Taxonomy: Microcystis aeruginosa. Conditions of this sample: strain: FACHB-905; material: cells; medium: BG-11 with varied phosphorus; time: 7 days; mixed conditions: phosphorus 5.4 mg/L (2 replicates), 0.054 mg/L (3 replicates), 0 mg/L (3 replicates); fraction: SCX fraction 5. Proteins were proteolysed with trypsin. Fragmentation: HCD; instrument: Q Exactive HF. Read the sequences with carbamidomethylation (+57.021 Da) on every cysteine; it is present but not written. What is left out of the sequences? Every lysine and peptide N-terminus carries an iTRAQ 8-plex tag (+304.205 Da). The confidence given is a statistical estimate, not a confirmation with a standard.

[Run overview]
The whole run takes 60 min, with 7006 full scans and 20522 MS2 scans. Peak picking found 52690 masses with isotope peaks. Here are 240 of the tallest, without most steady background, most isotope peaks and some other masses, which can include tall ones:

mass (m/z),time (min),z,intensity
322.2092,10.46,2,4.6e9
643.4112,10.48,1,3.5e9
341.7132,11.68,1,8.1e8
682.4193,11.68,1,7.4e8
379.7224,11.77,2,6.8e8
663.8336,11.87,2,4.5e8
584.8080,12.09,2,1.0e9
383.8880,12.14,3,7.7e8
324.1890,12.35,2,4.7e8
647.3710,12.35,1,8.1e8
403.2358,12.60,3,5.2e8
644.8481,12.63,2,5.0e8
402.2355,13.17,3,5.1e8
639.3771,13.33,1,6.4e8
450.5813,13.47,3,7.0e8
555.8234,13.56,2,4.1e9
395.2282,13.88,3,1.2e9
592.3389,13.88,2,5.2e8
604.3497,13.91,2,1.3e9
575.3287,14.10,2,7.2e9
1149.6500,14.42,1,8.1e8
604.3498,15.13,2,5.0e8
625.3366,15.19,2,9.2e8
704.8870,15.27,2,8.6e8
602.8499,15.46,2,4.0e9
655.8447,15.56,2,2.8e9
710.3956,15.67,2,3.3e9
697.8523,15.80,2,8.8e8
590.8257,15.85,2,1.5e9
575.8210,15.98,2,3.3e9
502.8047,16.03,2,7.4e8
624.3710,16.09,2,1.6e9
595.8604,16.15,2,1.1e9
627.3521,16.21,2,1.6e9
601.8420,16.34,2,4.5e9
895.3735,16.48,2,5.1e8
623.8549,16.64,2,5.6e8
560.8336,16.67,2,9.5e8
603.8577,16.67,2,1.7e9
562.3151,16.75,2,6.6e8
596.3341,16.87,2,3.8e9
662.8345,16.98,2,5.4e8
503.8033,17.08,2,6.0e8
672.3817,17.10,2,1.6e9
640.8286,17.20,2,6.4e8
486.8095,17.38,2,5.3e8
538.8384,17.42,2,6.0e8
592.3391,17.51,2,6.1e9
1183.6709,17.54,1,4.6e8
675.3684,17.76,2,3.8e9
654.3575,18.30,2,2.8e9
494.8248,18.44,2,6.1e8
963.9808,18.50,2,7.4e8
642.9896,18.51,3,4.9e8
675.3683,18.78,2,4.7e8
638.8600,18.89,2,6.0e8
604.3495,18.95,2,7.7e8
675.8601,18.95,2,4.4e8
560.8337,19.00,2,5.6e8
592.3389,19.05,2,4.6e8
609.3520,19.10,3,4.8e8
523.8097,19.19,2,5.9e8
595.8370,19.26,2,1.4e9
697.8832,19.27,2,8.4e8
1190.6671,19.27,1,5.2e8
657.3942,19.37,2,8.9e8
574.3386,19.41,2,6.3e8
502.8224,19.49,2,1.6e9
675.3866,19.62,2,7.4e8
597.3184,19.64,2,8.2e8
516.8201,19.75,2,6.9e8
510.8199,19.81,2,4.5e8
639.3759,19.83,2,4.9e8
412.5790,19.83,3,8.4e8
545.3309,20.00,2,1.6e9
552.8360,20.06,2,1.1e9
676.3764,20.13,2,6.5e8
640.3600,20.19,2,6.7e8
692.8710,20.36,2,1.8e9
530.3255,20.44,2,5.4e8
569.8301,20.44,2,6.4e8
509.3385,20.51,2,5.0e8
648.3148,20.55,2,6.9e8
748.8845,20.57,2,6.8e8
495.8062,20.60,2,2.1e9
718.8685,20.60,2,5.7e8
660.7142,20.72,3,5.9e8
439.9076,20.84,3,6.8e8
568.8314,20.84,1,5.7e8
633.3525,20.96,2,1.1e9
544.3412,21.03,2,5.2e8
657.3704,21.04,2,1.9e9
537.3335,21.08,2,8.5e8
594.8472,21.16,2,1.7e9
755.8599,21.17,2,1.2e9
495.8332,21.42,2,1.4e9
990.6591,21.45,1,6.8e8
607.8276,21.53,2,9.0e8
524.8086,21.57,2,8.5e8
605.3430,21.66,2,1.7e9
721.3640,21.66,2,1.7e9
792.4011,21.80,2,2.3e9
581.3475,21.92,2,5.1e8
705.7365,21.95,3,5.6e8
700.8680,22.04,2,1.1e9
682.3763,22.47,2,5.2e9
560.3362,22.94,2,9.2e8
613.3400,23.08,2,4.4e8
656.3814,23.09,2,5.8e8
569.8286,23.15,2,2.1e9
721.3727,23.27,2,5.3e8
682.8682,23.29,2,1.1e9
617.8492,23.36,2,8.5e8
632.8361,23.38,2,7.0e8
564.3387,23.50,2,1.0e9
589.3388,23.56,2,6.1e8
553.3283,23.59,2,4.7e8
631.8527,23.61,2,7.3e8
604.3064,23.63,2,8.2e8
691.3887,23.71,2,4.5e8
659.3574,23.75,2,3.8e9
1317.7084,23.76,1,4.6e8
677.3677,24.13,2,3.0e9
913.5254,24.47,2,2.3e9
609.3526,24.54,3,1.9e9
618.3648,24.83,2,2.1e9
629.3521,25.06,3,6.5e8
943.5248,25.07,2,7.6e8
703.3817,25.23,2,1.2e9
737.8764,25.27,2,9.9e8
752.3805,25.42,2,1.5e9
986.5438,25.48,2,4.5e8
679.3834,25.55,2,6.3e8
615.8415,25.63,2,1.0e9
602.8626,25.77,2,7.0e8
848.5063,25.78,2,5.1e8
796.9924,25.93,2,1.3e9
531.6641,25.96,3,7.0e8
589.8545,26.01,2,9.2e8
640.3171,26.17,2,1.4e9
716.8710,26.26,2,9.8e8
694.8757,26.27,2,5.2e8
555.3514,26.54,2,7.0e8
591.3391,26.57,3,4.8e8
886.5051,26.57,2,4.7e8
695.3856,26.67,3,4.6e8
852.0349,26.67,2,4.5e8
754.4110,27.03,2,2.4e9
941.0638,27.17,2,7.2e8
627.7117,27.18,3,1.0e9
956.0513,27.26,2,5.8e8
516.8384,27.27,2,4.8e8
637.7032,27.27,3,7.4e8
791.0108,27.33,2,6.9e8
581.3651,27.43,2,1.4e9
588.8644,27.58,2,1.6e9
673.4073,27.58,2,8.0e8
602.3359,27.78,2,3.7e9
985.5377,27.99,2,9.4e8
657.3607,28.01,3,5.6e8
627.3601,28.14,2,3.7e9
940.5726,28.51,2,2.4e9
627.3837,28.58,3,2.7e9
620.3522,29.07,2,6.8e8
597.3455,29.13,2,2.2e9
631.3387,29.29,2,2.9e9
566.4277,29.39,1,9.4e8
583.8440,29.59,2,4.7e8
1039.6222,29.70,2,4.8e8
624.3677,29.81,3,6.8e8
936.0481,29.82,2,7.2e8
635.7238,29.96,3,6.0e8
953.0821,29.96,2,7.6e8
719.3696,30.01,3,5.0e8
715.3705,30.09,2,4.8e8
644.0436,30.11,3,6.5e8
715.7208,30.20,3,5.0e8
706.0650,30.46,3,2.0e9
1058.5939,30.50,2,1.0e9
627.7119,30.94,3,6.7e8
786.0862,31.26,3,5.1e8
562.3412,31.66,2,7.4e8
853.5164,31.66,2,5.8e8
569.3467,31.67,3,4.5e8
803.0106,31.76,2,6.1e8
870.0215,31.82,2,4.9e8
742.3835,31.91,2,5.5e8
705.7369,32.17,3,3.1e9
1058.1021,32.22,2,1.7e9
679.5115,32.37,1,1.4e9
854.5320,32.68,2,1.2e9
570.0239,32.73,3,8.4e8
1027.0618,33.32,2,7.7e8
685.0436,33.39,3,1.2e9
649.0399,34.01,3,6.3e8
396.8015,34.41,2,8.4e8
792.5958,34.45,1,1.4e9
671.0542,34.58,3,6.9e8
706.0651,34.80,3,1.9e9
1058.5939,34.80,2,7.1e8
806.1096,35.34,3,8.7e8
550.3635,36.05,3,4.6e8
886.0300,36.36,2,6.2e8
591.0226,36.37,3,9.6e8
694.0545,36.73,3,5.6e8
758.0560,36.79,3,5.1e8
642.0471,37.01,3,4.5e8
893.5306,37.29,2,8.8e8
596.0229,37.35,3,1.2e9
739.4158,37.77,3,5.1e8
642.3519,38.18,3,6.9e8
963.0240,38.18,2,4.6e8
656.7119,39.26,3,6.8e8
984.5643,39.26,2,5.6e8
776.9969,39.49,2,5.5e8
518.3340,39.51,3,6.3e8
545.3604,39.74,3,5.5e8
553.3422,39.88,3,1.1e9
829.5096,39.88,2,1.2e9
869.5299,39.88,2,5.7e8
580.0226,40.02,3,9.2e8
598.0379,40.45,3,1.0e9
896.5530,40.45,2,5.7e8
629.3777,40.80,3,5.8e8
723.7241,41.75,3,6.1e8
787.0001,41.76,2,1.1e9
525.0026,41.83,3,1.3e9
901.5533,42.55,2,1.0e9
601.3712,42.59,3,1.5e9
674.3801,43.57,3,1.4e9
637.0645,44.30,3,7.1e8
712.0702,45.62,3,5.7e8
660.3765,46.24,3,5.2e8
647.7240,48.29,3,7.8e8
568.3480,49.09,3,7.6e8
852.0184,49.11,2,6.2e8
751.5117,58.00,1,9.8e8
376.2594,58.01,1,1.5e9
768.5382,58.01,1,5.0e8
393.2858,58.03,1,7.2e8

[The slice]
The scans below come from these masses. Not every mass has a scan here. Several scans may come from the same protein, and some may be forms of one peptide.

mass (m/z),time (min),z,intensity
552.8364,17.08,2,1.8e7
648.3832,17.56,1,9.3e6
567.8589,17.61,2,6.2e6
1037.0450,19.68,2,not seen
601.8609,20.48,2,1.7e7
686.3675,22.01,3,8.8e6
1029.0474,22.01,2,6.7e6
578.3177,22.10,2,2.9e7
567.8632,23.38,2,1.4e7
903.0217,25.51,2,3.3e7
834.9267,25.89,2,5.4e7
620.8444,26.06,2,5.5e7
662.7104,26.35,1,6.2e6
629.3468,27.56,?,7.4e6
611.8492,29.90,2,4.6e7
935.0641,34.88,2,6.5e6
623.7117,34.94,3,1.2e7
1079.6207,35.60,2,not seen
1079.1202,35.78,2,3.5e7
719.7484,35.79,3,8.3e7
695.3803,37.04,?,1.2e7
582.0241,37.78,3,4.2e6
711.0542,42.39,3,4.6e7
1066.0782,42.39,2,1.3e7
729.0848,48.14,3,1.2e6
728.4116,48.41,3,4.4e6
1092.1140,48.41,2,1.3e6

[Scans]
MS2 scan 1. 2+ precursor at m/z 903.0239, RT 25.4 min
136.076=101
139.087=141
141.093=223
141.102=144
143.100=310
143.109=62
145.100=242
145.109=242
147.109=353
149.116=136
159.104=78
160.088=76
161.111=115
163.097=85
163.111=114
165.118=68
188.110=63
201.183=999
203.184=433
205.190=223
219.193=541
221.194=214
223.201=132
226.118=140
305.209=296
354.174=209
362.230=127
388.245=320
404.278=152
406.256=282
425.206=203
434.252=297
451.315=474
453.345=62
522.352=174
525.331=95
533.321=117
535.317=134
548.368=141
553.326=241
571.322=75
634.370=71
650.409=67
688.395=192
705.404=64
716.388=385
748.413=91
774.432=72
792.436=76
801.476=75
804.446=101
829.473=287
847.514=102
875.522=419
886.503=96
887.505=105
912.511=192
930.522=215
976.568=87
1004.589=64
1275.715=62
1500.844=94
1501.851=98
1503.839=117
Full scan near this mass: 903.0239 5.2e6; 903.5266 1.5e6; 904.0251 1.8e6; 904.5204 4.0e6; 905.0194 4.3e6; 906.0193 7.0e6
Call: TFYLTPQQAK [almost certain, 99%]
Explained peaks:
136.076=101 immonium Y
139.087=141 unknown
141.093=223 unknown
141.102=144 unknown
143.100=310 unknown
143.109=62 unknown
145.100=242 unknown
145.109=242 unknown
147.109=353 unknown
149.116=136 unknown
159.104=78 unknown
160.088=76 unknown
161.111=115 unknown
163.097=85 unknown
163.111=114 unknown
165.118=68 unknown
188.110=63 unknown
201.183=999 unknown
203.184=433 unknown
205.190=223 unknown
219.193=541 unknown
221.194=214 unknown
223.201=132 unknown
226.118=140 unknown
305.209=296 whole tag
354.174=209 int(PQQ)
362.230=127 unknown
388.245=320 unknown
404.278=152 unknown
406.256=282 b1
425.206=203 unknown
434.252=297 unknown
451.315=474 y1
453.345=62 unknown
522.352=174 y2
525.331=95 a2
533.321=117 unknown
535.317=134 b2-H2O
548.368=141 unknown
553.326=241 b2
571.322=75 unknown
634.370=71 unknown
650.409=67 y3
688.395=192 a3
705.404=64 unknown
716.388=385 b3
748.413=91 unknown
774.432=72 unknown
792.436=76 unknown
801.476=75 a4
804.446=101 unknown
829.473=287 b4
847.514=102 unknown
875.522=419 y5
886.503=96 unknown
887.505=105 unknown
912.511=192 b5-H2O
930.522=215 b5
976.568=87 y6
1004.589=64 unknown
1275.715=62 unknown
1500.844=94 unknown
1501.851=98 unknown
1503.839=117 unknown

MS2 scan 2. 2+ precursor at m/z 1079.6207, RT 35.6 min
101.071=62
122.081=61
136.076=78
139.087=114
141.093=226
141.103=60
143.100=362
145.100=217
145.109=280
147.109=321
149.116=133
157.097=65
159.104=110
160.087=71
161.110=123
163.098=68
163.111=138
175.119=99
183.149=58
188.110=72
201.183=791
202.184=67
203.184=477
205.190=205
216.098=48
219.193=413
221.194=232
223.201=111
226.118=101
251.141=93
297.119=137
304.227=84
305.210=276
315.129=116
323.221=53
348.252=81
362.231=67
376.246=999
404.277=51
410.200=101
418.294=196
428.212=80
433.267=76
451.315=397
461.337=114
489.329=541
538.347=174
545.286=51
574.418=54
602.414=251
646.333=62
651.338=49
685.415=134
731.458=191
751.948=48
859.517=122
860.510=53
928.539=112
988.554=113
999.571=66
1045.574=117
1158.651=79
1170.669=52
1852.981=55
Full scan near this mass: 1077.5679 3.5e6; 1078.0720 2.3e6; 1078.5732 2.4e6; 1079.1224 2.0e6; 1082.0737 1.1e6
Call: ALLEQEGLAGSVFSK isolated at M+1 [almost certain, 99%]
Explained peaks:
101.071=62 immonium Q
122.081=61 unknown
136.076=78 unknown
139.087=114 unknown
141.093=226 unknown
141.103=60 unknown
143.100=362 unknown
145.100=217 unknown
145.109=280 unknown
147.109=321 unknown
149.116=133 unknown
157.097=65 unknown
159.104=110 unknown
160.087=71 unknown
161.110=123 unknown
163.098=68 unknown
163.111=138 unknown
175.119=99 unknown
183.149=58 unknown
188.110=72 unknown
201.183=791 unknown
202.184=67 unknown
203.184=477 unknown
205.190=205 unknown
216.098=48 int(AGS)
219.193=413 unknown
221.194=232 unknown
223.201=111 unknown
226.118=101 unknown
251.141=93 unknown
297.119=137 int(QEG-H2O)
304.227=84 unknown
305.210=276 whole tag
315.129=116 int(QEG)
323.221=53 unknown
348.252=81 a1
362.231=67 unknown
376.246=999 b1
404.277=51 unknown
410.200=101 unknown
418.294=196 unknown
428.212=80 int(QEGL)
433.267=76 unknown
451.315=397 y1
461.337=114 a2
489.329=541 b2
538.347=174 y2
545.286=51 unknown
574.418=54 a3
602.414=251 b3
646.333=62 unknown
651.338=49 unknown
685.415=134 y3
731.458=191 b4
751.948=48 unknown
859.517=122 b5
860.510=53 unknown
928.539=112 y6
988.554=113 b6
999.571=66 y7
1045.574=117 b7
1158.651=79 b8
1170.669=52 unknown
1852.981=55 unknown

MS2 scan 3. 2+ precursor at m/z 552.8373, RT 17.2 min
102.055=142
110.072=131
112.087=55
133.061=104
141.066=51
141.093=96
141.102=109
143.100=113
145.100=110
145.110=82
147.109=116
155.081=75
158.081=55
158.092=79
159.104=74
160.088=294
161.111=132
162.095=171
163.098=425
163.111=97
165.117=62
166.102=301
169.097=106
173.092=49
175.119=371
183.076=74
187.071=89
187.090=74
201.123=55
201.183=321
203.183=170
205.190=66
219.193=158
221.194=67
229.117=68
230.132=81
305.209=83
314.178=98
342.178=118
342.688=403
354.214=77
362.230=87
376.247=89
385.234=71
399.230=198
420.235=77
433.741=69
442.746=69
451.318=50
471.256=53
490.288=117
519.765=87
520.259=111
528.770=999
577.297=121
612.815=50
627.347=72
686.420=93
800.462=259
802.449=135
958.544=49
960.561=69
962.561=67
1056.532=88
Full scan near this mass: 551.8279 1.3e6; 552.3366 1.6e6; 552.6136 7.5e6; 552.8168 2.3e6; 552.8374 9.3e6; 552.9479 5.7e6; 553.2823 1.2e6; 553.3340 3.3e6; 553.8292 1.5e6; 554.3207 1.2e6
Call: GVTLAPSR [highly likely, 90%]
Explained peaks:
102.055=142 unknown
110.072=131 unknown
112.087=55 immonium R-NH3
133.061=104 unknown
141.066=51 unknown
141.093=96 unknown
141.102=109 unknown
143.100=113 unknown
145.100=110 unknown
145.110=82 unknown
147.109=116 unknown
155.081=75 unknown
158.081=55 unknown
158.092=79 y1-NH3
159.104=74 unknown
160.088=294 unknown
161.111=132 unknown
162.095=171 unknown
163.098=425 unknown
163.111=97 unknown
165.117=62 unknown
166.102=301 unknown
169.097=106 unknown
173.092=49 unknown
175.119=371 y1
183.076=74 unknown
187.071=89 unknown
187.090=74 unknown
201.123=55 unknown
201.183=321 unknown
203.183=170 unknown
205.190=66 unknown
219.193=158 unknown
221.194=67 unknown
229.117=68 unknown
230.132=81 unknown
305.209=83 unknown
314.178=98 y6-NH3^2
342.178=118 y3-NH3
342.688=403 unknown
354.214=77 unknown
362.230=87 b1
376.247=89 unknown
385.234=71 unknown
399.230=198 unknown
420.235=77 unknown
433.741=69 unknown
442.746=69 unknown
451.318=50 unknown
471.256=53 unknown
490.288=117 unknown
519.765=87 unknown
520.259=111 unknown
528.770=999 unknown
577.297=121 unknown
612.815=50 unknown
627.347=72 y6-NH3
686.420=93 unknown
800.462=259 unknown
802.449=135 unknown
958.544=49 unknown
960.561=69 unknown
962.561=67 unknown
1056.532=88 unknown

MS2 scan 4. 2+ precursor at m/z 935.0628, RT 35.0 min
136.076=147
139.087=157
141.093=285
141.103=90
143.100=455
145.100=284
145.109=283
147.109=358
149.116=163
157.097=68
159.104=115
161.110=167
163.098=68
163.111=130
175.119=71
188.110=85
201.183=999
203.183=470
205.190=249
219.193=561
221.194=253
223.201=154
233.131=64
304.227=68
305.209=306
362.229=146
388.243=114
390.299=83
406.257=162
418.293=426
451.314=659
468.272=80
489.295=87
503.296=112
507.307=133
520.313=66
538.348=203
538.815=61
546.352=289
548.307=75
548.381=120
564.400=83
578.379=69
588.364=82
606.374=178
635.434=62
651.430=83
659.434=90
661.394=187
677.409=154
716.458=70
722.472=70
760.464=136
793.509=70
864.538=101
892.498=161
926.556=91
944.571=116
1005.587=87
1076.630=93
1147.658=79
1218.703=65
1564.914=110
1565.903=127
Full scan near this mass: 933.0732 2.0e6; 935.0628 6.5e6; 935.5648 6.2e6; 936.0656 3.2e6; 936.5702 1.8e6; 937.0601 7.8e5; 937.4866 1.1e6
Call: TTVATNLAAALSK [almost certain, 99%]
Explained peaks:
136.076=147 unknown
139.087=157 unknown
141.093=285 unknown
141.103=90 unknown
143.100=455 unknown
145.100=284 unknown
145.109=283 unknown
147.109=358 unknown
149.116=163 unknown
157.097=68 unknown
159.104=115 unknown
161.110=167 unknown
163.098=68 unknown
163.111=130 unknown
175.119=71 unknown
188.110=85 unknown
201.183=999 unknown
203.183=470 unknown
205.190=249 unknown
219.193=561 unknown
221.194=253 unknown
223.201=154 unknown
233.131=64 unknown
304.227=68 unknown
305.209=306 whole tag
362.229=146 unknown
388.243=114 unknown
390.299=83 unknown
406.257=162 b1
418.293=426 unknown
451.314=659 y1
468.272=80 unknown
489.295=87 b2-H2O
503.296=112 unknown
507.307=133 b2
520.313=66 unknown
538.348=203 y2
538.815=61 unknown
546.352=289 unknown
548.307=75 unknown
548.381=120 unknown
564.400=83 unknown
578.379=69 a3
588.364=82 b3-H2O
606.374=178 b3
635.434=62 unknown
651.430=83 y3
659.434=90 unknown
661.394=187 unknown
677.409=154 b4
716.458=70 unknown
722.472=70 y4
760.464=136 unknown
793.509=70 y5
864.538=101 y6
892.498=161 b6
926.556=91 prec-NH3^2
944.571=116 unknown
1005.587=87 b7
1076.630=93 b8
1147.658=79 b9
1218.703=65 b10
1564.914=110 unknown
1565.903=127 unknown

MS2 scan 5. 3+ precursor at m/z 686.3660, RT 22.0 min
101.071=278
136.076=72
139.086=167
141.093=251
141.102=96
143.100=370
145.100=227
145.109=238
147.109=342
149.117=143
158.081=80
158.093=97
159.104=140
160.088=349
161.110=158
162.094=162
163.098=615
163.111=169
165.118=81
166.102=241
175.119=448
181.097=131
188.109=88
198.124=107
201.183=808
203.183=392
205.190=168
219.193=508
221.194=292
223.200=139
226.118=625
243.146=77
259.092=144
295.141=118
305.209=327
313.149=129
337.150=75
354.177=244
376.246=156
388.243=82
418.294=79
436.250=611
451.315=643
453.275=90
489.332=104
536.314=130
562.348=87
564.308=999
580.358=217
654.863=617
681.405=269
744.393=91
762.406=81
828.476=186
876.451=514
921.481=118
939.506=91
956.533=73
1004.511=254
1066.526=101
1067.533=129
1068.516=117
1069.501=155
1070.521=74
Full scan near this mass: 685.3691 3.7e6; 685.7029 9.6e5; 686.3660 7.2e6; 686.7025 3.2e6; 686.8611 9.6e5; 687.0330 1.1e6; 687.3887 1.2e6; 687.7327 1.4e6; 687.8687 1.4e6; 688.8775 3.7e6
Call: MQPTNPQQFTEK [almost certain, 99%]
Explained peaks:
101.071=278 immonium Q
136.076=72 unknown
139.086=167 unknown
141.093=251 unknown
141.102=96 unknown
143.100=370 unknown
145.100=227 unknown
145.109=238 unknown
147.109=342 unknown
149.117=143 unknown
158.081=80 unknown
158.093=97 unknown
159.104=140 unknown
160.088=349 unknown
161.110=158 unknown
162.094=162 unknown
163.098=615 unknown
163.111=169 unknown
165.118=81 unknown
166.102=241 unknown
175.119=448 unknown
181.097=131 unknown
188.109=88 unknown
198.124=107 unknown
201.183=808 unknown
203.183=392 unknown
205.190=168 unknown
219.193=508 unknown
221.194=292 unknown
223.200=139 unknown
226.118=625 unknown
243.146=77 unknown
259.092=144 unknown
295.141=118 int(PTN-H2O)
305.209=327 whole tag
313.149=129 int(PTN)
337.150=75 unknown
354.177=244 int(PQQ)
376.246=156 unknown
388.243=82 unknown
418.294=79 unknown
436.250=611 b1
451.315=643 y1
453.275=90 unknown
489.332=104 unknown
536.314=130 a2
562.348=87 y2-H2O
564.308=999 b2
580.358=217 y2
654.863=617 unknown
681.405=269 y3
744.393=91 b4-H2O
762.406=81 b4
828.476=186 y4
876.451=514 b5
921.481=118 unknown
939.506=91 y5-NH3
956.533=73 y5
1004.511=254 unknown
1066.526=101 unknown
1067.533=129 unknown
1068.516=117 unknown
1069.501=155 unknown
1070.521=74 unknown

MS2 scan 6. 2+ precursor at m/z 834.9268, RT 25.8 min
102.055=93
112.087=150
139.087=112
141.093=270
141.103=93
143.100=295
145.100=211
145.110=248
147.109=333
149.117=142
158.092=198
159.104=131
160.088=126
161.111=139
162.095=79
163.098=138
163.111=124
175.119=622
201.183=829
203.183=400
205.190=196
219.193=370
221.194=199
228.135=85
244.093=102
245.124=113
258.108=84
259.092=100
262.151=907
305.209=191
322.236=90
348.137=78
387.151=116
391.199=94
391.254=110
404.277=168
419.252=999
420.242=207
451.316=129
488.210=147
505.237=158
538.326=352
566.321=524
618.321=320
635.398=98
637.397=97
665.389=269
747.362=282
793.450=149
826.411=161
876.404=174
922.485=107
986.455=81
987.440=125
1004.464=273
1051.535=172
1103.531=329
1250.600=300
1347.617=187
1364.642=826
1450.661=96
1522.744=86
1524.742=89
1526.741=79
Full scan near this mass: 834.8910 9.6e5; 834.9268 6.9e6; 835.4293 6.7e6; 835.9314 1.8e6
Call: NFVQEEINESR [almost certain, 99%]
Explained peaks:
102.055=93 immonium E
112.087=150 immonium R-NH3
139.087=112 unknown
141.093=270 unknown
141.103=93 unknown
143.100=295 unknown
145.100=211 unknown
145.110=248 unknown
147.109=333 unknown
149.117=142 unknown
158.092=198 y1-NH3
159.104=131 unknown
160.088=126 unknown
161.111=139 unknown
162.095=79 unknown
163.098=138 unknown
163.111=124 unknown
175.119=622 y1
201.183=829 unknown
203.183=400 unknown
205.190=196 unknown
219.193=370 unknown
221.194=199 unknown
228.135=85 int(VQ)
244.093=102 int(NE)
245.124=113 y2-NH3
258.108=84 int(QE)
259.092=100 int(EE)
262.151=907 y2
305.209=191 unknown
322.236=90 unknown
348.137=78 unknown
387.151=116 int(QEE)
391.199=94 unknown
391.254=110 unknown
404.277=168 unknown
419.252=999 b1
420.242=207 unknown
451.316=129 unknown
488.210=147 y4-NH3
505.237=158 y4
538.326=352 a2
566.321=524 b2
618.321=320 y5
635.398=98 unknown
637.397=97 a3
665.389=269 b3
747.362=282 y6
793.450=149 b4
826.411=161 prec-NH3^2
876.404=174 y7
922.485=107 b5
986.455=81 y8-H2O
987.440=125 y8-NH3
1004.464=273 y8
1051.535=172 b6
1103.531=329 y9
1250.600=300 y10
1347.617=187 unknown
1364.642=826 unknown
1450.661=96 unknown
1522.744=86 unknown
1524.742=89 unknown
1526.741=79 unknown

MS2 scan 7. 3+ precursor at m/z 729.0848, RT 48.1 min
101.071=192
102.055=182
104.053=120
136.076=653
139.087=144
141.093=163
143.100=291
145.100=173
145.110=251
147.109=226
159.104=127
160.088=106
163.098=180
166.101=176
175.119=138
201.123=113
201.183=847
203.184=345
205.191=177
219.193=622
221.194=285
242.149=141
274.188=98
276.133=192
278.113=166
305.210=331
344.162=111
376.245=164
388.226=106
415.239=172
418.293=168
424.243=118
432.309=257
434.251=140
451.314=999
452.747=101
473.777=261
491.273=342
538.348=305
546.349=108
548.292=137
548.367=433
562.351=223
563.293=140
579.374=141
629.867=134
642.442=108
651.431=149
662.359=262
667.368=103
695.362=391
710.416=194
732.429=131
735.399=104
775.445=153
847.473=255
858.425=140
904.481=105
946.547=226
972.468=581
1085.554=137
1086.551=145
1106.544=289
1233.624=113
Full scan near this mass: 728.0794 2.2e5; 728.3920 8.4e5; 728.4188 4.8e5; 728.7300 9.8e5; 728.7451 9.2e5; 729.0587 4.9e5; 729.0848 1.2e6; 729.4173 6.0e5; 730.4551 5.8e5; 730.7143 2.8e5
Call: EEVLESDIAEIISK isolated at M+2 [almost certain, 99%]
Explained peaks:
101.071=192 unknown
102.055=182 immonium E
104.053=120 unknown
136.076=653 unknown
139.087=144 unknown
141.093=163 unknown
143.100=291 unknown
145.100=173 unknown
145.110=251 unknown
147.109=226 unknown
159.104=127 unknown
160.088=106 unknown
163.098=180 unknown
166.101=176 unknown
175.119=138 unknown
201.123=113 unknown
201.183=847 unknown
203.184=345 unknown
205.191=177 unknown
219.193=622 unknown
221.194=285 unknown
242.149=141 unknown
274.188=98 unknown
276.133=192 unknown
278.113=166 unknown
305.210=331 whole tag
344.162=111 unknown
376.245=164 unknown
388.226=106 unknown
415.239=172 unknown
418.293=168 unknown
424.243=118 unknown
432.309=257 unknown
434.251=140 b1
451.314=999 y1
452.747=101 unknown
473.777=261 unknown
491.273=342 unknown
538.348=305 y2
546.349=108 unknown
548.292=137 unknown
548.367=433 unknown
562.351=223 unknown
563.293=140 b2
579.374=141 unknown
629.867=134 unknown
642.442=108 unknown
651.431=149 y3
662.359=262 b3
667.368=103 unknown
695.362=391 unknown
710.416=194 unknown
732.429=131 unknown
735.399=104 unknown
775.445=153 b4
847.473=255 unknown
858.425=140 unknown
904.481=105 b5
946.547=226 unknown
972.468=581 unknown
1085.554=137 unknown
1086.551=145 unknown
1106.544=289 b7
1233.624=113 unknown

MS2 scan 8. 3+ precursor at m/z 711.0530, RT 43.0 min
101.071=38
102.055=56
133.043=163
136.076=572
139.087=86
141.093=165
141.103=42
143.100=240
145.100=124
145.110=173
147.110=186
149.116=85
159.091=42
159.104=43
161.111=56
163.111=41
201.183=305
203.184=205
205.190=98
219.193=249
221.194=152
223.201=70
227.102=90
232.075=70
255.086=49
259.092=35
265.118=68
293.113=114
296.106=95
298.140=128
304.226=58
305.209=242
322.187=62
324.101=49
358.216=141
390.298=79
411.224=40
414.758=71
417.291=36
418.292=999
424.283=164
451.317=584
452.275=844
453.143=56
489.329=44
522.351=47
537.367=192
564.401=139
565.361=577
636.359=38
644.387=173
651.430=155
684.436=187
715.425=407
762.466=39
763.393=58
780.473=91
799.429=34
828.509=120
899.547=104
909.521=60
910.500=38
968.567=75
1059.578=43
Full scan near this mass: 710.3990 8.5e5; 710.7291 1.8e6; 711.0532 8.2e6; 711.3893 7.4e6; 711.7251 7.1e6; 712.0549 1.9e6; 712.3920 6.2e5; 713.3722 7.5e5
Call: LPEAIACYEESLK [almost certain, 99%]
Explained peaks:
101.071=38 unknown
102.055=56 immonium E
133.043=163 immonium C(cam)
136.076=572 immonium Y
139.087=86 unknown
141.093=165 unknown
141.103=42 unknown
143.100=240 unknown
145.100=124 unknown
145.110=173 unknown
147.110=186 unknown
149.116=85 unknown
159.091=42 unknown
159.104=43 unknown
161.111=56 unknown
163.111=41 unknown
201.183=305 unknown
203.184=205 unknown
205.190=98 unknown
219.193=249 unknown
221.194=152 unknown
223.201=70 unknown
227.102=90 unknown
232.075=70 unknown
255.086=49 unknown
259.092=35 unknown
265.118=68 unknown
293.113=114 unknown
296.106=95 unknown
298.140=128 int(PEA)
304.226=58 unknown
305.209=242 whole tag
322.187=62 unknown
324.101=49 unknown
358.216=141 unknown
390.298=79 a1
411.224=40 int(PEAI)
414.758=71 unknown
417.291=36 unknown
418.292=999 b1
424.283=164 unknown
451.317=584 y1
452.275=844 unknown
453.143=56 int(CYE)
489.329=44 unknown
522.351=47 unknown
537.367=192 unknown
564.401=139 y2
565.361=577 unknown
636.359=38 unknown
644.387=173 b3
651.430=155 y3
684.436=187 unknown
715.425=407 b4
762.466=39 y4-H2O
763.393=58 unknown
780.473=91 y4
799.429=34 unknown
828.509=120 b5
899.547=104 b6
909.521=60 y5
910.500=38 unknown
968.567=75 unknown
1059.578=43 b7

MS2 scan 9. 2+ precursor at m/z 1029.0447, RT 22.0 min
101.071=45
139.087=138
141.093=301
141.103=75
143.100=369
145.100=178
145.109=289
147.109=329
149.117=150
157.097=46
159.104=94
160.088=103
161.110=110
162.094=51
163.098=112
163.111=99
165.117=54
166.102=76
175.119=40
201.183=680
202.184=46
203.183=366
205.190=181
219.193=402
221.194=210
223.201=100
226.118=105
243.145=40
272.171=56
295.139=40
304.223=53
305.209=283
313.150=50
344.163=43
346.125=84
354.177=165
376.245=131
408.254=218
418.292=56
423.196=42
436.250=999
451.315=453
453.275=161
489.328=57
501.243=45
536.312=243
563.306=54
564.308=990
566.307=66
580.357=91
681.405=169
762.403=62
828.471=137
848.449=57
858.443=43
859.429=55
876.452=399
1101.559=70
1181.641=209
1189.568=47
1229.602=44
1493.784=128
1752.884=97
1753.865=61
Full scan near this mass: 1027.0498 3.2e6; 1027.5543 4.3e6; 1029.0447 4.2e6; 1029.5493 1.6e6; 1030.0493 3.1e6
Same neutral mass as scan 5, in a different charge state and at about the same time. Recurring here: scan 5's b1, b2, b4, b5, y1, y2, y3 and y4.
Call: MQPTNPQQFTEK [almost certain, 99%]
Explained peaks:
101.071=45 immonium Q
139.087=138 unknown
141.093=301 unknown
141.103=75 unknown
143.100=369 unknown
145.100=178 unknown
145.109=289 unknown
147.109=329 unknown
149.117=150 unknown
157.097=46 unknown
159.104=94 unknown
160.088=103 unknown
161.110=110 unknown
162.094=51 unknown
163.098=112 unknown
163.111=99 unknown
165.117=54 unknown
166.102=76 unknown
175.119=40 unknown
201.183=680 unknown
202.184=46 unknown
203.183=366 unknown
205.190=181 unknown
219.193=402 unknown
221.194=210 unknown
223.201=100 unknown
226.118=105 int(QP)
243.145=40 unknown
272.171=56 unknown
295.139=40 int(PTN-H2O)
304.223=53 unknown
305.209=283 whole tag
313.150=50 int(PTN)
344.163=43 unknown
346.125=84 unknown
354.177=165 int(PQQ)
376.245=131 unknown
408.254=218 a1
418.292=56 unknown
423.196=42 unknown
436.250=999 b1
451.315=453 y1
453.275=161 unknown
489.328=57 unknown
501.243=45 int(PQQF)
536.312=243 a2
563.306=54 unknown
564.308=990 b2
566.307=66 unknown
580.357=91 y2
681.405=169 y3
762.403=62 b4
828.471=137 y4
848.449=57 a5
858.443=43 b5-H2O
859.429=55 b5-NH3
876.452=399 b5
1101.559=70 b7
1181.641=209 y7
1189.568=47 unknown
1229.602=44 unknown
1493.784=128 y10
1752.884=97 unknown
1753.865=61 unknown

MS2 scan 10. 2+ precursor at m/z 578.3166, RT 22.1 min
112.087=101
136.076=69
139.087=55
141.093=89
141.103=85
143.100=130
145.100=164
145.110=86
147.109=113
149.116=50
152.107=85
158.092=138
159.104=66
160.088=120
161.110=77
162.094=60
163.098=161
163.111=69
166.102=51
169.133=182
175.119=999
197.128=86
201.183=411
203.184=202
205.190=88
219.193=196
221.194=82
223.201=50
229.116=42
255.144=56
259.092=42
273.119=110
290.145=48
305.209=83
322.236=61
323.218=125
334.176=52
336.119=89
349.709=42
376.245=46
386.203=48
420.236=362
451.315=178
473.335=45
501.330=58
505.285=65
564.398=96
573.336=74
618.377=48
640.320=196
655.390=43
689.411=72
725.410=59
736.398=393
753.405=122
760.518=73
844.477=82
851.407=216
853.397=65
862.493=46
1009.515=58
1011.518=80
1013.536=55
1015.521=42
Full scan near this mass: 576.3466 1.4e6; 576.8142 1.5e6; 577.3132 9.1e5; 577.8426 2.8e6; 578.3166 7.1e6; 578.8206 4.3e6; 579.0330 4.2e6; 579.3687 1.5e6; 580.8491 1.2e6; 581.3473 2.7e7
Call: DYGLIDR [almost certain, 99%]
Explained peaks:
112.087=101 immonium R-NH3
136.076=69 immonium Y
139.087=55 unknown
141.093=89 unknown
141.103=85 unknown
143.100=130 unknown
145.100=164 unknown
145.110=86 unknown
147.109=113 unknown
149.116=50 unknown
152.107=85 unknown
158.092=138 y1-NH3
159.104=66 unknown
160.088=120 unknown
161.110=77 unknown
162.094=60 unknown
163.098=161 unknown
163.111=69 unknown
166.102=51 unknown
169.133=182 unknown
175.119=999 y1
197.128=86 unknown
201.183=411 unknown
203.184=202 unknown
205.190=88 unknown
219.193=196 unknown
221.194=82 unknown
223.201=50 unknown
229.116=42 unknown
255.144=56 unknown
259.092=42 unknown
273.119=110 y2-NH3
290.145=48 y2
305.209=83 unknown
322.236=61 unknown
323.218=125 unknown
334.176=52 int(YGL)
336.119=89 unknown
349.709=42 unknown
376.245=46 unknown
386.203=48 y3-NH3
420.236=362 b1
451.315=178 unknown
473.335=45 unknown
501.330=58 unknown
505.285=65 unknown
564.398=96 unknown
573.336=74 y5
618.377=48 unknown
640.320=196 b3
655.390=43 unknown
689.411=72 unknown
725.410=59 a4
736.398=393 y6
753.405=122 b4
760.518=73 unknown
844.477=82 unknown
851.407=216 unknown
853.397=65 unknown
862.493=46 unknown
1009.515=58 unknown
1011.518=80 unknown
1013.536=55 unknown
1015.521=42 unknown

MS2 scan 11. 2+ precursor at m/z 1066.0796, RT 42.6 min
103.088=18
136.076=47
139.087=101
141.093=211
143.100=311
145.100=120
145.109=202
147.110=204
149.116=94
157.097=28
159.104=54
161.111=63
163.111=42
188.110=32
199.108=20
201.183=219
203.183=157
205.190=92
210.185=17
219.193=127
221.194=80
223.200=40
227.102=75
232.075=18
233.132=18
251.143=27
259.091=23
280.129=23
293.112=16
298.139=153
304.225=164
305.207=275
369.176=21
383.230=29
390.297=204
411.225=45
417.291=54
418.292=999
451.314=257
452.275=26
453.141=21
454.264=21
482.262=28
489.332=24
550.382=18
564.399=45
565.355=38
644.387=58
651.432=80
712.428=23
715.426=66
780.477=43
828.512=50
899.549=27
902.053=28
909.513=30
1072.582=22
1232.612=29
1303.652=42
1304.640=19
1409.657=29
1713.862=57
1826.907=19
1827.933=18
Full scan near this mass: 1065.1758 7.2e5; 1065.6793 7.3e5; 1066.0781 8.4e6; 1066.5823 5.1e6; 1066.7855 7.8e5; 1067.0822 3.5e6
The same neutral mass as scan 8, at another charge and at about the same time. Recurring here: that scan's b4, b5, b6, y1, y2, y3, y4 and y5.
Call: LPEAIACYEESLK [almost certain, 99%]
Explained peaks:
103.088=18 unknown
136.076=47 immonium Y
139.087=101 unknown
141.093=211 unknown
143.100=311 unknown
145.100=120 unknown
145.109=202 unknown
147.110=204 unknown
149.116=94 unknown
157.097=28 unknown
159.104=54 unknown
161.111=63 unknown
163.111=42 unknown
188.110=32 unknown
199.108=20 unknown
201.183=219 unknown
203.183=157 unknown
205.190=92 unknown
210.185=17 unknown
219.193=127 unknown
221.194=80 unknown
223.200=40 unknown
227.102=75 unknown
232.075=18 unknown
233.132=18 unknown
251.143=27 unknown
259.091=23 unknown
280.129=23 int(PEA-H2O)
293.112=16 unknown
298.139=153 int(PEA)
304.225=164 unknown
305.207=275 unknown
369.176=21 unknown
383.230=29 unknown
390.297=204 a1
411.225=45 int(PEAI)
417.291=54 unknown
418.292=999 b1
451.314=257 y1
452.275=26 unknown
453.141=21 int(CYE)
454.264=21 unknown
482.262=28 int(PEAIA)
489.332=24 unknown
550.382=18 unknown
564.399=45 y2
565.355=38 unknown
644.387=58 b3
651.432=80 y3
712.428=23 unknown
715.426=66 b4
780.477=43 y4
828.512=50 b5
899.549=27 b6
902.053=28 unknown
909.513=30 y5
1072.582=22 y6
1232.612=29 y7
1303.652=42 y8
1304.640=19 unknown
1409.657=29 unknown
1713.862=57 y12
1826.907=19 unknown
1827.933=18 unknown

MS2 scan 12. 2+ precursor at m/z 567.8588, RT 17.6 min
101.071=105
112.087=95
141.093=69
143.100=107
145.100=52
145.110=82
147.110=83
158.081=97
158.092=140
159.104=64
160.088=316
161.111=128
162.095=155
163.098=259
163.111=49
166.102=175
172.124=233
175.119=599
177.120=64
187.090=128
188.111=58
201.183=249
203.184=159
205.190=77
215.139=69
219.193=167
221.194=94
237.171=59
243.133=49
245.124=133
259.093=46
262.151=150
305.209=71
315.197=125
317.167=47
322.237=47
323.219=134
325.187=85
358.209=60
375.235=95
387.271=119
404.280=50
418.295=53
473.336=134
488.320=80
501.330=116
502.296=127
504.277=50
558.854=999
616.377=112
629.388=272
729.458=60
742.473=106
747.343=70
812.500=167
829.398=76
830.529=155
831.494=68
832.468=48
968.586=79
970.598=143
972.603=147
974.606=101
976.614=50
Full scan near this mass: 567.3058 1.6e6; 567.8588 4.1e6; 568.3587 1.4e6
Call: TIQILSR [almost certain, 99%]
Explained peaks:
101.071=105 immonium Q
112.087=95 immonium R-NH3
141.093=69 unknown
143.100=107 unknown
145.100=52 unknown
145.110=82 unknown
147.110=83 unknown
158.081=97 unknown
158.092=140 y1-NH3
159.104=64 unknown
160.088=316 unknown
161.111=128 unknown
162.095=155 unknown
163.098=259 unknown
163.111=49 unknown
166.102=175 unknown
172.124=233 unknown
175.119=599 y1
177.120=64 unknown
187.090=128 unknown
188.111=58 unknown
201.183=249 unknown
203.184=159 unknown
205.190=77 unknown
215.139=69 unknown
219.193=167 unknown
221.194=94 unknown
237.171=59 unknown
243.133=49 unknown
245.124=133 y2-NH3
259.093=46 unknown
262.151=150 y2
305.209=71 unknown
315.197=125 unknown
317.167=47 unknown
322.237=47 unknown
323.219=134 unknown
325.187=85 unknown
358.209=60 y3-NH3
375.235=95 y3
387.271=119 unknown
404.280=50 unknown
418.295=53 unknown
473.336=134 unknown
488.320=80 y4
501.330=116 b2-H2O
502.296=127 unknown
504.277=50 unknown
558.854=999 prec-H2O^2
616.377=112 y5
629.388=272 b3-H2O
729.458=60 y6
742.473=106 b4-H2O
747.343=70 unknown
812.500=167 unknown
829.398=76 unknown
830.529=155 unknown
831.494=68 unknown
832.468=48 unknown
968.586=79 unknown
970.598=143 unknown
972.603=147 unknown
974.606=101 unknown
976.614=50 unknown

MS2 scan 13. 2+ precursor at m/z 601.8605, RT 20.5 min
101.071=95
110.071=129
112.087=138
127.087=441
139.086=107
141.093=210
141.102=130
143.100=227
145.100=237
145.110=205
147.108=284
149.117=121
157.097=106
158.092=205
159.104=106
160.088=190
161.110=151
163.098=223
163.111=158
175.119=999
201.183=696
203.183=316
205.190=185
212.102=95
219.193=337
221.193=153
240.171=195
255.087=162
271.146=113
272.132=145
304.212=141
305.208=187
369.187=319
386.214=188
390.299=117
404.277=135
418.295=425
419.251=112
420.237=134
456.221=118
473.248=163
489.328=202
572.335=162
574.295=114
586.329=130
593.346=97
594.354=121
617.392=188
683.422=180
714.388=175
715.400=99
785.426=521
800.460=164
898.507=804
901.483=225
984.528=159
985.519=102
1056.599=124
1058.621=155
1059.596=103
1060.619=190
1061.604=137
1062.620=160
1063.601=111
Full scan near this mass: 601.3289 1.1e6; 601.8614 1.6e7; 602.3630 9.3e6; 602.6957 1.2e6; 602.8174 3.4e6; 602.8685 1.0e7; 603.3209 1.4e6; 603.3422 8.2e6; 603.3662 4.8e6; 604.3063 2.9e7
Call: LAQISPNR [almost certain, 99%]
Explained peaks:
101.071=95 immonium Q
110.071=129 unknown
112.087=138 immonium R-NH3
127.087=441 unknown
139.086=107 unknown
141.093=210 unknown
141.102=130 unknown
143.100=227 unknown
145.100=237 unknown
145.110=205 unknown
147.108=284 unknown
149.117=121 unknown
157.097=106 unknown
158.092=205 y1-NH3
159.104=106 unknown
160.088=190 unknown
161.110=151 unknown
163.098=223 unknown
163.111=158 unknown
175.119=999 y1
201.183=696 unknown
203.183=316 unknown
205.190=185 unknown
212.102=95 unknown
219.193=337 unknown
221.193=153 unknown
240.171=195 unknown
255.087=162 unknown
271.146=113 unknown
272.132=145 y2-NH3
304.212=141 unknown
305.208=187 unknown
369.187=319 y3-NH3
386.214=188 y3
390.299=117 a1
404.277=135 unknown
418.295=425 b1
419.251=112 unknown
420.237=134 unknown
456.221=118 y4-NH3
473.248=163 y4
489.328=202 b2
572.335=162 unknown
574.295=114 unknown
586.329=130 y5
593.346=97 prec-NH3^2
594.354=121 unknown
617.392=188 b3
683.422=180 unknown
714.388=175 y6
715.400=99 unknown
785.426=521 y7
800.460=164 unknown
898.507=804 unknown
901.483=225 unknown
984.528=159 unknown
985.519=102 unknown
1056.599=124 unknown
1058.621=155 unknown
1059.596=103 unknown
1060.619=190 unknown
1061.604=137 unknown
1062.620=160 unknown
1063.601=111 unknown

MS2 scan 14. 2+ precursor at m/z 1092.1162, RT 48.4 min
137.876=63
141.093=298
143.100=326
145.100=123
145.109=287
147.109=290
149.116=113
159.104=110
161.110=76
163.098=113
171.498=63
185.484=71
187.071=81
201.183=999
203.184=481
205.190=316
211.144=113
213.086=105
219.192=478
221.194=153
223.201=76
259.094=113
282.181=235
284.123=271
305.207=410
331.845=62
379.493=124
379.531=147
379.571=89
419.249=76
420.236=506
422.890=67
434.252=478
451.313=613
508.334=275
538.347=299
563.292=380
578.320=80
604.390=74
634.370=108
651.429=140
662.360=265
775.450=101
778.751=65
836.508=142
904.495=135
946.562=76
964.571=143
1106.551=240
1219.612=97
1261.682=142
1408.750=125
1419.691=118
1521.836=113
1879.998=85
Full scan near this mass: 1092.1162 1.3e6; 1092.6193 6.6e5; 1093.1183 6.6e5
Call: EEVLESDIAEIISK [almost certain, 99%]
Explained peaks:
137.876=63 unknown
141.093=298 unknown
143.100=326 unknown
145.100=123 unknown
145.109=287 unknown
147.109=290 unknown
149.116=113 unknown
159.104=110 unknown
161.110=76 unknown
163.098=113 unknown
171.498=63 unknown
185.484=71 unknown
187.071=81 unknown
201.183=999 unknown
203.184=481 unknown
205.190=316 unknown
211.144=113 unknown
213.086=105 unknown
219.192=478 unknown
221.194=153 unknown
223.201=76 unknown
259.094=113 unknown
282.181=235 unknown
284.123=271 unknown
305.207=410 unknown
331.845=62 unknown
379.493=124 unknown
379.531=147 unknown
379.571=89 unknown
419.249=76 unknown
420.236=506 unknown
422.890=67 unknown
434.252=478 b1
451.313=613 y1
508.334=275 unknown
538.347=299 y2
563.292=380 b2
578.320=80 unknown
604.390=74 unknown
634.370=108 a3
651.429=140 y3
662.360=265 b3
775.450=101 b4
778.751=65 unknown
836.508=142 unknown
904.495=135 b5
946.562=76 y6-H2O
964.571=143 unknown
1106.551=240 b7
1219.612=97 b8
1261.682=142 unknown
1408.750=125 y10
1419.691=118 b10
1521.836=113 y11
1879.998=85 unknown

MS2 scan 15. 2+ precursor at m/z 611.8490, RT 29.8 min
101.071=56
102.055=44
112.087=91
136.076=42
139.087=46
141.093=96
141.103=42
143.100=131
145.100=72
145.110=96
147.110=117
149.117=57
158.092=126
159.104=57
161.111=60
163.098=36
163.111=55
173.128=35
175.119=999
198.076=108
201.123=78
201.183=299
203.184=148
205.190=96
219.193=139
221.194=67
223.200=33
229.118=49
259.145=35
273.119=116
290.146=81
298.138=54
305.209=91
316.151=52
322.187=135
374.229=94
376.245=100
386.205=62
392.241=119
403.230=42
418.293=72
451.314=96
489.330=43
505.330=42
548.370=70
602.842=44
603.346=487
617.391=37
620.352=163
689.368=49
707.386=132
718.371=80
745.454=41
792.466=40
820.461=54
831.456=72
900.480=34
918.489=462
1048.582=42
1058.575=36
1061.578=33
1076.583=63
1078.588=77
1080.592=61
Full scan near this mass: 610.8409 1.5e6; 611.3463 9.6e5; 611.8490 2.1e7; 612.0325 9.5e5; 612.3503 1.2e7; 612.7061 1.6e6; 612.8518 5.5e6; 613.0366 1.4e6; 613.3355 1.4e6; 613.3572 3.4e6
Call: SLDSLLDR [almost certain, 99%]
Explained peaks:
101.071=56 unknown
102.055=44 unknown
112.087=91 immonium R-NH3
136.076=42 unknown
139.087=46 unknown
141.093=96 unknown
141.103=42 unknown
143.100=131 unknown
145.100=72 unknown
145.110=96 unknown
147.110=117 unknown
149.117=57 unknown
158.092=126 y1-NH3
159.104=57 unknown
161.111=60 unknown
163.098=36 unknown
163.111=55 unknown
173.128=35 int(SL-CO)
175.119=999 y1
198.076=108 unknown
201.123=78 int(SL)
201.183=299 unknown
203.184=148 unknown
205.190=96 unknown
219.193=139 unknown
221.194=67 unknown
223.200=33 unknown
229.118=49 int(LD)
259.145=35 unknown
273.119=116 y2-NH3
290.146=81 y2
298.138=54 int(LDS-H2O)
305.209=91 unknown
316.151=52 int(LDS)
322.187=135 unknown
374.229=94 unknown
376.245=100 unknown
386.205=62 y3-NH3
392.241=119 b1
403.230=42 y3
418.293=72 unknown
451.314=96 unknown
489.330=43 unknown
505.330=42 b2
548.370=70 unknown
602.842=44 prec-H2O^2
603.346=487 y5
617.391=37 unknown
620.352=163 b3
689.368=49 b4-H2O
707.386=132 b4
718.371=80 y6
745.454=41 unknown
792.466=40 unknown
820.461=54 b5
831.456=72 y7
900.480=34 unknown
918.489=462 unknown
1048.582=42 b7
1058.575=36 unknown
1061.578=33 unknown
1076.583=63 unknown
1078.588=77 unknown
1080.592=61 unknown

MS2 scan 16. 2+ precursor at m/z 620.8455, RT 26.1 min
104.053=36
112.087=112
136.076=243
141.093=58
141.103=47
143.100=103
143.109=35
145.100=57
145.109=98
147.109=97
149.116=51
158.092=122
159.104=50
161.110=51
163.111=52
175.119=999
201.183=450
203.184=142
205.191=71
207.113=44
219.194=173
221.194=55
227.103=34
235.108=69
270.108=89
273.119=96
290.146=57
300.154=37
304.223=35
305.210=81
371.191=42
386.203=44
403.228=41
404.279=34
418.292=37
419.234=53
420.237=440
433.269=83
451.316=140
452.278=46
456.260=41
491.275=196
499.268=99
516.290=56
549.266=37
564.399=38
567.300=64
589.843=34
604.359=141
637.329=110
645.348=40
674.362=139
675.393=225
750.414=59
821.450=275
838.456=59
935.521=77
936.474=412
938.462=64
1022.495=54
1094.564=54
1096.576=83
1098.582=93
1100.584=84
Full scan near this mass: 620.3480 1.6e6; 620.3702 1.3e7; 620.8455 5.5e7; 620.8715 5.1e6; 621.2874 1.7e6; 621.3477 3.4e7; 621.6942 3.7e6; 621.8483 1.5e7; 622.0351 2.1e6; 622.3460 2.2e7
Call: DAIAYLDR [almost certain, 99%]
Explained peaks:
104.053=36 unknown
112.087=112 immonium R-NH3
136.076=243 immonium Y
141.093=58 unknown
141.103=47 unknown
143.100=103 unknown
143.109=35 unknown
145.100=57 unknown
145.109=98 unknown
147.109=97 unknown
149.116=51 unknown
158.092=122 y1-NH3
159.104=50 unknown
161.110=51 unknown
163.111=52 unknown
175.119=999 y1
201.183=450 unknown
203.184=142 unknown
205.191=71 unknown
207.113=44 int(AY-CO)
219.194=173 unknown
221.194=55 unknown
227.103=34 unknown
235.108=69 int(AY)
270.108=89 unknown
273.119=96 y2-NH3
290.146=57 y2
300.154=37 unknown
304.223=35 unknown
305.210=81 whole tag
371.191=42 unknown
386.203=44 y3-NH3
403.228=41 y3
404.279=34 unknown
418.292=37 unknown
419.234=53 unknown
420.237=440 b1
433.269=83 unknown
451.316=140 unknown
452.278=46 unknown
456.260=41 unknown
491.275=196 b2
499.268=99 unknown
516.290=56 unknown
549.266=37 y4-NH3
564.399=38 unknown
567.300=64 unknown
589.843=34 unknown
604.359=141 b3
637.329=110 y5
645.348=40 unknown
674.362=139 unknown
675.393=225 b4
750.414=59 y6
821.450=275 y7
838.456=59 b5
935.521=77 unknown
936.474=412 unknown
938.462=64 unknown
1022.495=54 unknown
1094.564=54 unknown
1096.576=83 unknown
1098.582=93 unknown
1100.584=84 unknown

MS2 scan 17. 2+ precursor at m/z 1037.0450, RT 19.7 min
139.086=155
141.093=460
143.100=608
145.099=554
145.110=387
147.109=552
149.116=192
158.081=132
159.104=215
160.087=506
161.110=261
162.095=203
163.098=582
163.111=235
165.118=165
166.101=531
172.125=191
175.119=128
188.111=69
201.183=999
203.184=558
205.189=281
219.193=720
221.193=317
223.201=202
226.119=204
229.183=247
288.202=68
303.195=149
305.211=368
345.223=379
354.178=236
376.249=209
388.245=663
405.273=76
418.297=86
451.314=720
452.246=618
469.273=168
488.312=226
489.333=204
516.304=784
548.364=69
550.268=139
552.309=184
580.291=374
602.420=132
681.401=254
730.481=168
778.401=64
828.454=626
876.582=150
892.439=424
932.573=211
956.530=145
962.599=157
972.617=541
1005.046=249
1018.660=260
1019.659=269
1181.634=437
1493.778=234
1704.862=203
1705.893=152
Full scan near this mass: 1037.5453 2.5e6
Compared with scan 5, the neutral mass is about 16.00 Da heavier. Recurring here: scan 5's y1, y3 and y5. Shifted by that mass: scan 5's b1 to 452.246, b4 to 778.401, b5 to 892.439.
Call: M[+15.9949]QPTNPQQFTEK [almost certain, 99%]
Explained peaks:
139.086=155 unknown
141.093=460 unknown
143.100=608 unknown
145.099=554 unknown
145.110=387 unknown
147.109=552 unknown
149.116=192 unknown
158.081=132 unknown
159.104=215 unknown
160.087=506 unknown
161.110=261 unknown
162.095=203 unknown
163.098=582 unknown
163.111=235 unknown
165.118=165 unknown
166.101=531 unknown
172.125=191 unknown
175.119=128 unknown
188.111=69 unknown
201.183=999 unknown
203.184=558 unknown
205.189=281 unknown
219.193=720 unknown
221.193=317 unknown
223.201=202 unknown
226.119=204 unknown
229.183=247 unknown
288.202=68 unknown
303.195=149 unknown
305.211=368 whole tag
345.223=379 unknown
354.178=236 unknown
376.249=209 unknown
388.245=663 unknown
405.273=76 unknown
418.297=86 unknown
451.314=720 y1
452.246=618 b1
469.273=168 unknown
488.312=226 unknown
489.333=204 unknown
516.304=784 b2-CH4SO
548.364=69 unknown
550.268=139 unknown
552.309=184 a2
580.291=374 unknown
602.420=132 unknown
681.401=254 y3
730.481=168 unknown
778.401=64 b4
828.454=626 unknown
876.582=150 unknown
892.439=424 b5
932.573=211 unknown
956.530=145 y5
962.599=157 unknown
972.617=541 unknown
1005.046=249 prec-CH4SO^2
1018.660=260 unknown
1019.659=269 unknown
1181.634=437 y7
1493.778=234 y10
1704.862=203 unknown
1705.893=152 unknown

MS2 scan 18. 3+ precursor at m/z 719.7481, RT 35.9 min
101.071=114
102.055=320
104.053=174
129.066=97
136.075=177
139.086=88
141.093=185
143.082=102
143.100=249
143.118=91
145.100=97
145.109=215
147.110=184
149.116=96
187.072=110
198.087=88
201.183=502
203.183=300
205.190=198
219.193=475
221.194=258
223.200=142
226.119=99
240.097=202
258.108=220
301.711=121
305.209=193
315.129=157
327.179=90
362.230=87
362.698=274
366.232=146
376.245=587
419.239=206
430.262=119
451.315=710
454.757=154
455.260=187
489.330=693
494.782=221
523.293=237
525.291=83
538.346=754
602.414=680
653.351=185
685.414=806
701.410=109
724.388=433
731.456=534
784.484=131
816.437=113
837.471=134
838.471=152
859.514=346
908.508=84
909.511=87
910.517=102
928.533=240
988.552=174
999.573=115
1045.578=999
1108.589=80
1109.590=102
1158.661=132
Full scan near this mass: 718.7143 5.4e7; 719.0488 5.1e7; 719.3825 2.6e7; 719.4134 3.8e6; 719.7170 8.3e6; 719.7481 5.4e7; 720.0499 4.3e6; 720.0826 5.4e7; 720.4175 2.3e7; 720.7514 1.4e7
Call: ALLEQEGLAGSVFSK [almost certain, 99%]
Explained peaks:
101.071=114 immonium Q
102.055=320 immonium E
104.053=174 unknown
129.066=97 int(AG)
136.075=177 unknown
139.086=88 unknown
141.093=185 unknown
143.082=102 unknown
143.100=249 unknown
143.118=91 unknown
145.100=97 unknown
145.109=215 unknown
147.110=184 unknown
149.116=96 unknown
187.072=110 int(EG)
198.087=88 unknown
201.183=502 unknown
203.183=300 unknown
205.190=198 unknown
219.193=475 unknown
221.194=258 unknown
223.200=142 unknown
226.119=99 unknown
240.097=202 int(EQ-H2O)
258.108=220 int(EQ)
301.711=121 unknown
305.209=193 whole tag
315.129=157 int(QEG)
327.179=90 unknown
362.230=87 unknown
362.698=274 unknown
366.232=146 unknown
376.245=587 b1
419.239=206 unknown
430.262=119 unknown
451.315=710 y1
454.757=154 unknown
455.260=187 unknown
489.330=693 b2
494.782=221 unknown
523.293=237 unknown
525.291=83 unknown
538.346=754 y2
602.414=680 b3
653.351=185 unknown
685.414=806 y3
701.410=109 unknown
724.388=433 unknown
731.456=534 b4
784.484=131 y4
816.437=113 unknown
837.471=134 unknown
838.471=152 unknown
859.514=346 b5
908.508=84 unknown
909.511=87 unknown
910.517=102 y6-H2O
928.533=240 y6
988.552=174 b6
999.573=115 y7
1045.578=999 b7
1108.589=80 unknown
1109.590=102 unknown
1158.661=132 b8

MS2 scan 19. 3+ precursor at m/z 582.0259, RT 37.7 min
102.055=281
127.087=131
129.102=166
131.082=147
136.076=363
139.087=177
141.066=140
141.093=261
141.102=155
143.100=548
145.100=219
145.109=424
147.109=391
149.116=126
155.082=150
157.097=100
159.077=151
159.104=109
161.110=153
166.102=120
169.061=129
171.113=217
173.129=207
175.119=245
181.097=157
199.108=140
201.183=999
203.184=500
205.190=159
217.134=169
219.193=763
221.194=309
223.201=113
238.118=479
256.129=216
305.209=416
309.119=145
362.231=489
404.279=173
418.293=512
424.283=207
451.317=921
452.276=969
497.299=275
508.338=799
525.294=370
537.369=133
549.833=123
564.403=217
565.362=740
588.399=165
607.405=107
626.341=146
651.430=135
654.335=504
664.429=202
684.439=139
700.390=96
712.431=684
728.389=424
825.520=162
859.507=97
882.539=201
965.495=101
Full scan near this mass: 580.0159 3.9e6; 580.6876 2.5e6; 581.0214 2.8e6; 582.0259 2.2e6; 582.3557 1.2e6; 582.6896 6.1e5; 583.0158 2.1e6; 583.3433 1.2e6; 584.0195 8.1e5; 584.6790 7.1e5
Call: FIFLGPTGVGK [almost certain, 99%]
Explained peaks:
102.055=281 unknown
127.087=131 unknown
129.102=166 unknown
131.082=147 unknown
136.076=363 unknown
139.087=177 unknown
141.066=140 unknown
141.093=261 unknown
141.102=155 unknown
143.100=548 unknown
145.100=219 unknown
145.109=424 unknown
147.109=391 unknown
149.116=126 unknown
155.082=150 unknown
157.097=100 unknown
159.077=151 unknown
159.104=109 unknown
161.110=153 unknown
166.102=120 unknown
169.061=129 unknown
171.113=217 unknown
173.129=207 unknown
175.119=245 unknown
181.097=157 unknown
199.108=140 unknown
201.183=999 unknown
203.184=500 unknown
205.190=159 unknown
217.134=169 unknown
219.193=763 unknown
221.194=309 unknown
223.201=113 unknown
238.118=479 int(GPT-H2O)
256.129=216 int(GPT)
305.209=416 whole tag
309.119=145 unknown
362.231=489 unknown
404.279=173 unknown
418.293=512 unknown
424.283=207 a1
451.317=921 y1
452.276=969 b1
497.299=275 unknown
508.338=799 y2
525.294=370 unknown
537.369=133 a2
549.833=123 unknown
564.403=217 unknown
565.362=740 b2
588.399=165 unknown
607.405=107 y3
626.341=146 unknown
651.430=135 unknown
654.335=504 unknown
664.429=202 y4
684.439=139 a3
700.390=96 unknown
712.431=684 b3
728.389=424 unknown
825.520=162 b4
859.507=97 unknown
882.539=201 b5
965.495=101 unknown

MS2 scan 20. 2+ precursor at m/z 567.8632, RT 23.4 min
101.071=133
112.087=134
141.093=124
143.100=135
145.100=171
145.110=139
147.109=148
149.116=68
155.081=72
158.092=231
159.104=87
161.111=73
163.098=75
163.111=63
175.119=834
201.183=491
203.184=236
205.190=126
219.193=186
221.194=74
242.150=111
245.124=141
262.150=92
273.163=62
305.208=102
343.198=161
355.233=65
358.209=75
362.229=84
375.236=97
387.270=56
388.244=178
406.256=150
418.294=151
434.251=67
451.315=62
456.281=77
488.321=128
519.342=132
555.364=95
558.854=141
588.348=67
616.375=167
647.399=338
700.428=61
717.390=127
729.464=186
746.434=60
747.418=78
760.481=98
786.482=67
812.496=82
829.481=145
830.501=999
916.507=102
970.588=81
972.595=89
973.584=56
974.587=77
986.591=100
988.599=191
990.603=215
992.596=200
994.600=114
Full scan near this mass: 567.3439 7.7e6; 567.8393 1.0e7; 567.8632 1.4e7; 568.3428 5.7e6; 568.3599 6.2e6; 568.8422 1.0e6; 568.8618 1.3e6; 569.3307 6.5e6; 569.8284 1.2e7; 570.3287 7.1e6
Same precursor as scan 12, but 6 min later. Recurring here: that scan's y1, y2, y3, y4, y5 and y6.
Call: TIQILSR [highly likely, 90%]
Explained peaks:
101.071=133 immonium Q
112.087=134 immonium R-NH3
141.093=124 unknown
143.100=135 unknown
145.100=171 unknown
145.110=139 unknown
147.109=148 unknown
149.116=68 unknown
155.081=72 unknown
158.092=231 y1-NH3
159.104=87 unknown
161.111=73 unknown
163.098=75 unknown
163.111=63 unknown
175.119=834 y1
201.183=491 unknown
203.184=236 unknown
205.190=126 unknown
219.193=186 unknown
221.194=74 unknown
242.150=111 unknown
245.124=141 y2-NH3
262.150=92 y2
273.163=62 unknown
305.208=102 unknown
343.198=161 unknown
355.233=65 int(IQI)
358.209=75 y3-NH3
362.229=84 unknown
375.236=97 y3
387.270=56 unknown
388.244=178 unknown
406.256=150 b1
418.294=151 unknown
434.251=67 unknown
451.315=62 unknown
456.281=77 unknown
488.321=128 y4
519.342=132 b2
555.364=95 unknown
558.854=141 prec-H2O^2
588.348=67 unknown
616.375=167 y5
647.399=338 b3
700.428=61 unknown
717.390=127 unknown
729.464=186 y6
746.434=60 unknown
747.418=78 unknown
760.481=98 b4
786.482=67 unknown
812.496=82 unknown
829.481=145 unknown
830.501=999 unknown
916.507=102 unknown
970.588=81 unknown
972.595=89 unknown
973.584=56 unknown
974.587=77 unknown
986.591=100 unknown
988.599=191 unknown
990.603=215 unknown
992.596=200 unknown
994.600=114 unknown

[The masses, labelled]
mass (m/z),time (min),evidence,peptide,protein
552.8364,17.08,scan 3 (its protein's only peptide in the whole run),GVTLAPSR,Cytochrome P450 (B0JG74) (rests on one peptide)
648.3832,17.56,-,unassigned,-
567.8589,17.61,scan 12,TIQILSR,clpB1
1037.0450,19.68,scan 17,M[+15.9949]QPTNPQQFTEK,clpB1
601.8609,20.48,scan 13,LAQISPNR,Lytic transglycosylase catalytic (B0JL18)
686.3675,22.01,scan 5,MQPTNPQQFTEK,clpB1
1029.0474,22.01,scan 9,MQPTNPQQFTEK,clpB1
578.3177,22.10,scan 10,DYGLIDR,clpP
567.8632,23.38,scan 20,TIQILSR,clpB1
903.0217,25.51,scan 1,TFYLTPQQAK,clpP
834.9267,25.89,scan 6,NFVQEEINESR,AAA domain-containing protein (B0JQ72)
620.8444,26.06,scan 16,DAIAYLDR,Lytic transglycosylase catalytic (B0JL18)
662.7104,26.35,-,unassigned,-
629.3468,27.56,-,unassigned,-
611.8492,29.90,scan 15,SLDSLLDR,clpB1
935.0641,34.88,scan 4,TTVATNLAAALSK,AAA domain-containing protein (B0JQ72)
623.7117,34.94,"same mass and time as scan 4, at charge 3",TTVATNLAAALSK,AAA domain-containing protein (B0JQ72)
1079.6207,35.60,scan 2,ALLEQEGLAGSVFSK isolated at M+1,clpB1
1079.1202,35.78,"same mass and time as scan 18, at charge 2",ALLEQEGLAGSVFSK,clpB1
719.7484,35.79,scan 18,ALLEQEGLAGSVFSK,clpB1
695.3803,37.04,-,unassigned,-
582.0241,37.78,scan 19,FIFLGPTGVGK,clpB1
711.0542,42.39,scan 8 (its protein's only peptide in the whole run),LPEAIACYEESLK,Tetratricopeptide repeat protein (B0JJP8) (rests on one peptide)
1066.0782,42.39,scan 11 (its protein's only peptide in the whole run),LPEAIACYEESLK,Tetratricopeptide repeat protein (B0JJP8) (rests on one peptide)
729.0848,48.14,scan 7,EEVLESDIAEIISK isolated at M+2,clpB1
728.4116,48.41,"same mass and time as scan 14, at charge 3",EEVLESDIAEIISK,clpB1
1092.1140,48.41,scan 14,EEVLESDIAEIISK,clpB1

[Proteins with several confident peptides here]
- Scans 1 and 10: 2 peptides of ATP-dependent Clp protease proteolytic subunit (clpP, B0JHX9). These scans cover residues 196-212 of its 228 residues.
- Scans 2, 5, 7, 9, 12, 14, 15, 17, 18, 19 and 20: 6 peptides of Chaperone protein ClpB (clpB1, B0JKF2). These scans cover residues 1-12, 40-54, 88-95, 192-198, 535-548 and 607-617 of its 872 residues.
- Scans 4 and 6: 2 peptides of AAA domain-containing protein (MAE_07090, B0JQ72). These scans cover residues 174-186 and 332-342 of its 449 residues.
- Scans 13 and 16: 2 peptides of Lytic transglycosylase catalytic (MAE_31350, B0JL18). These scans cover residues 305-320 of its 722 residues.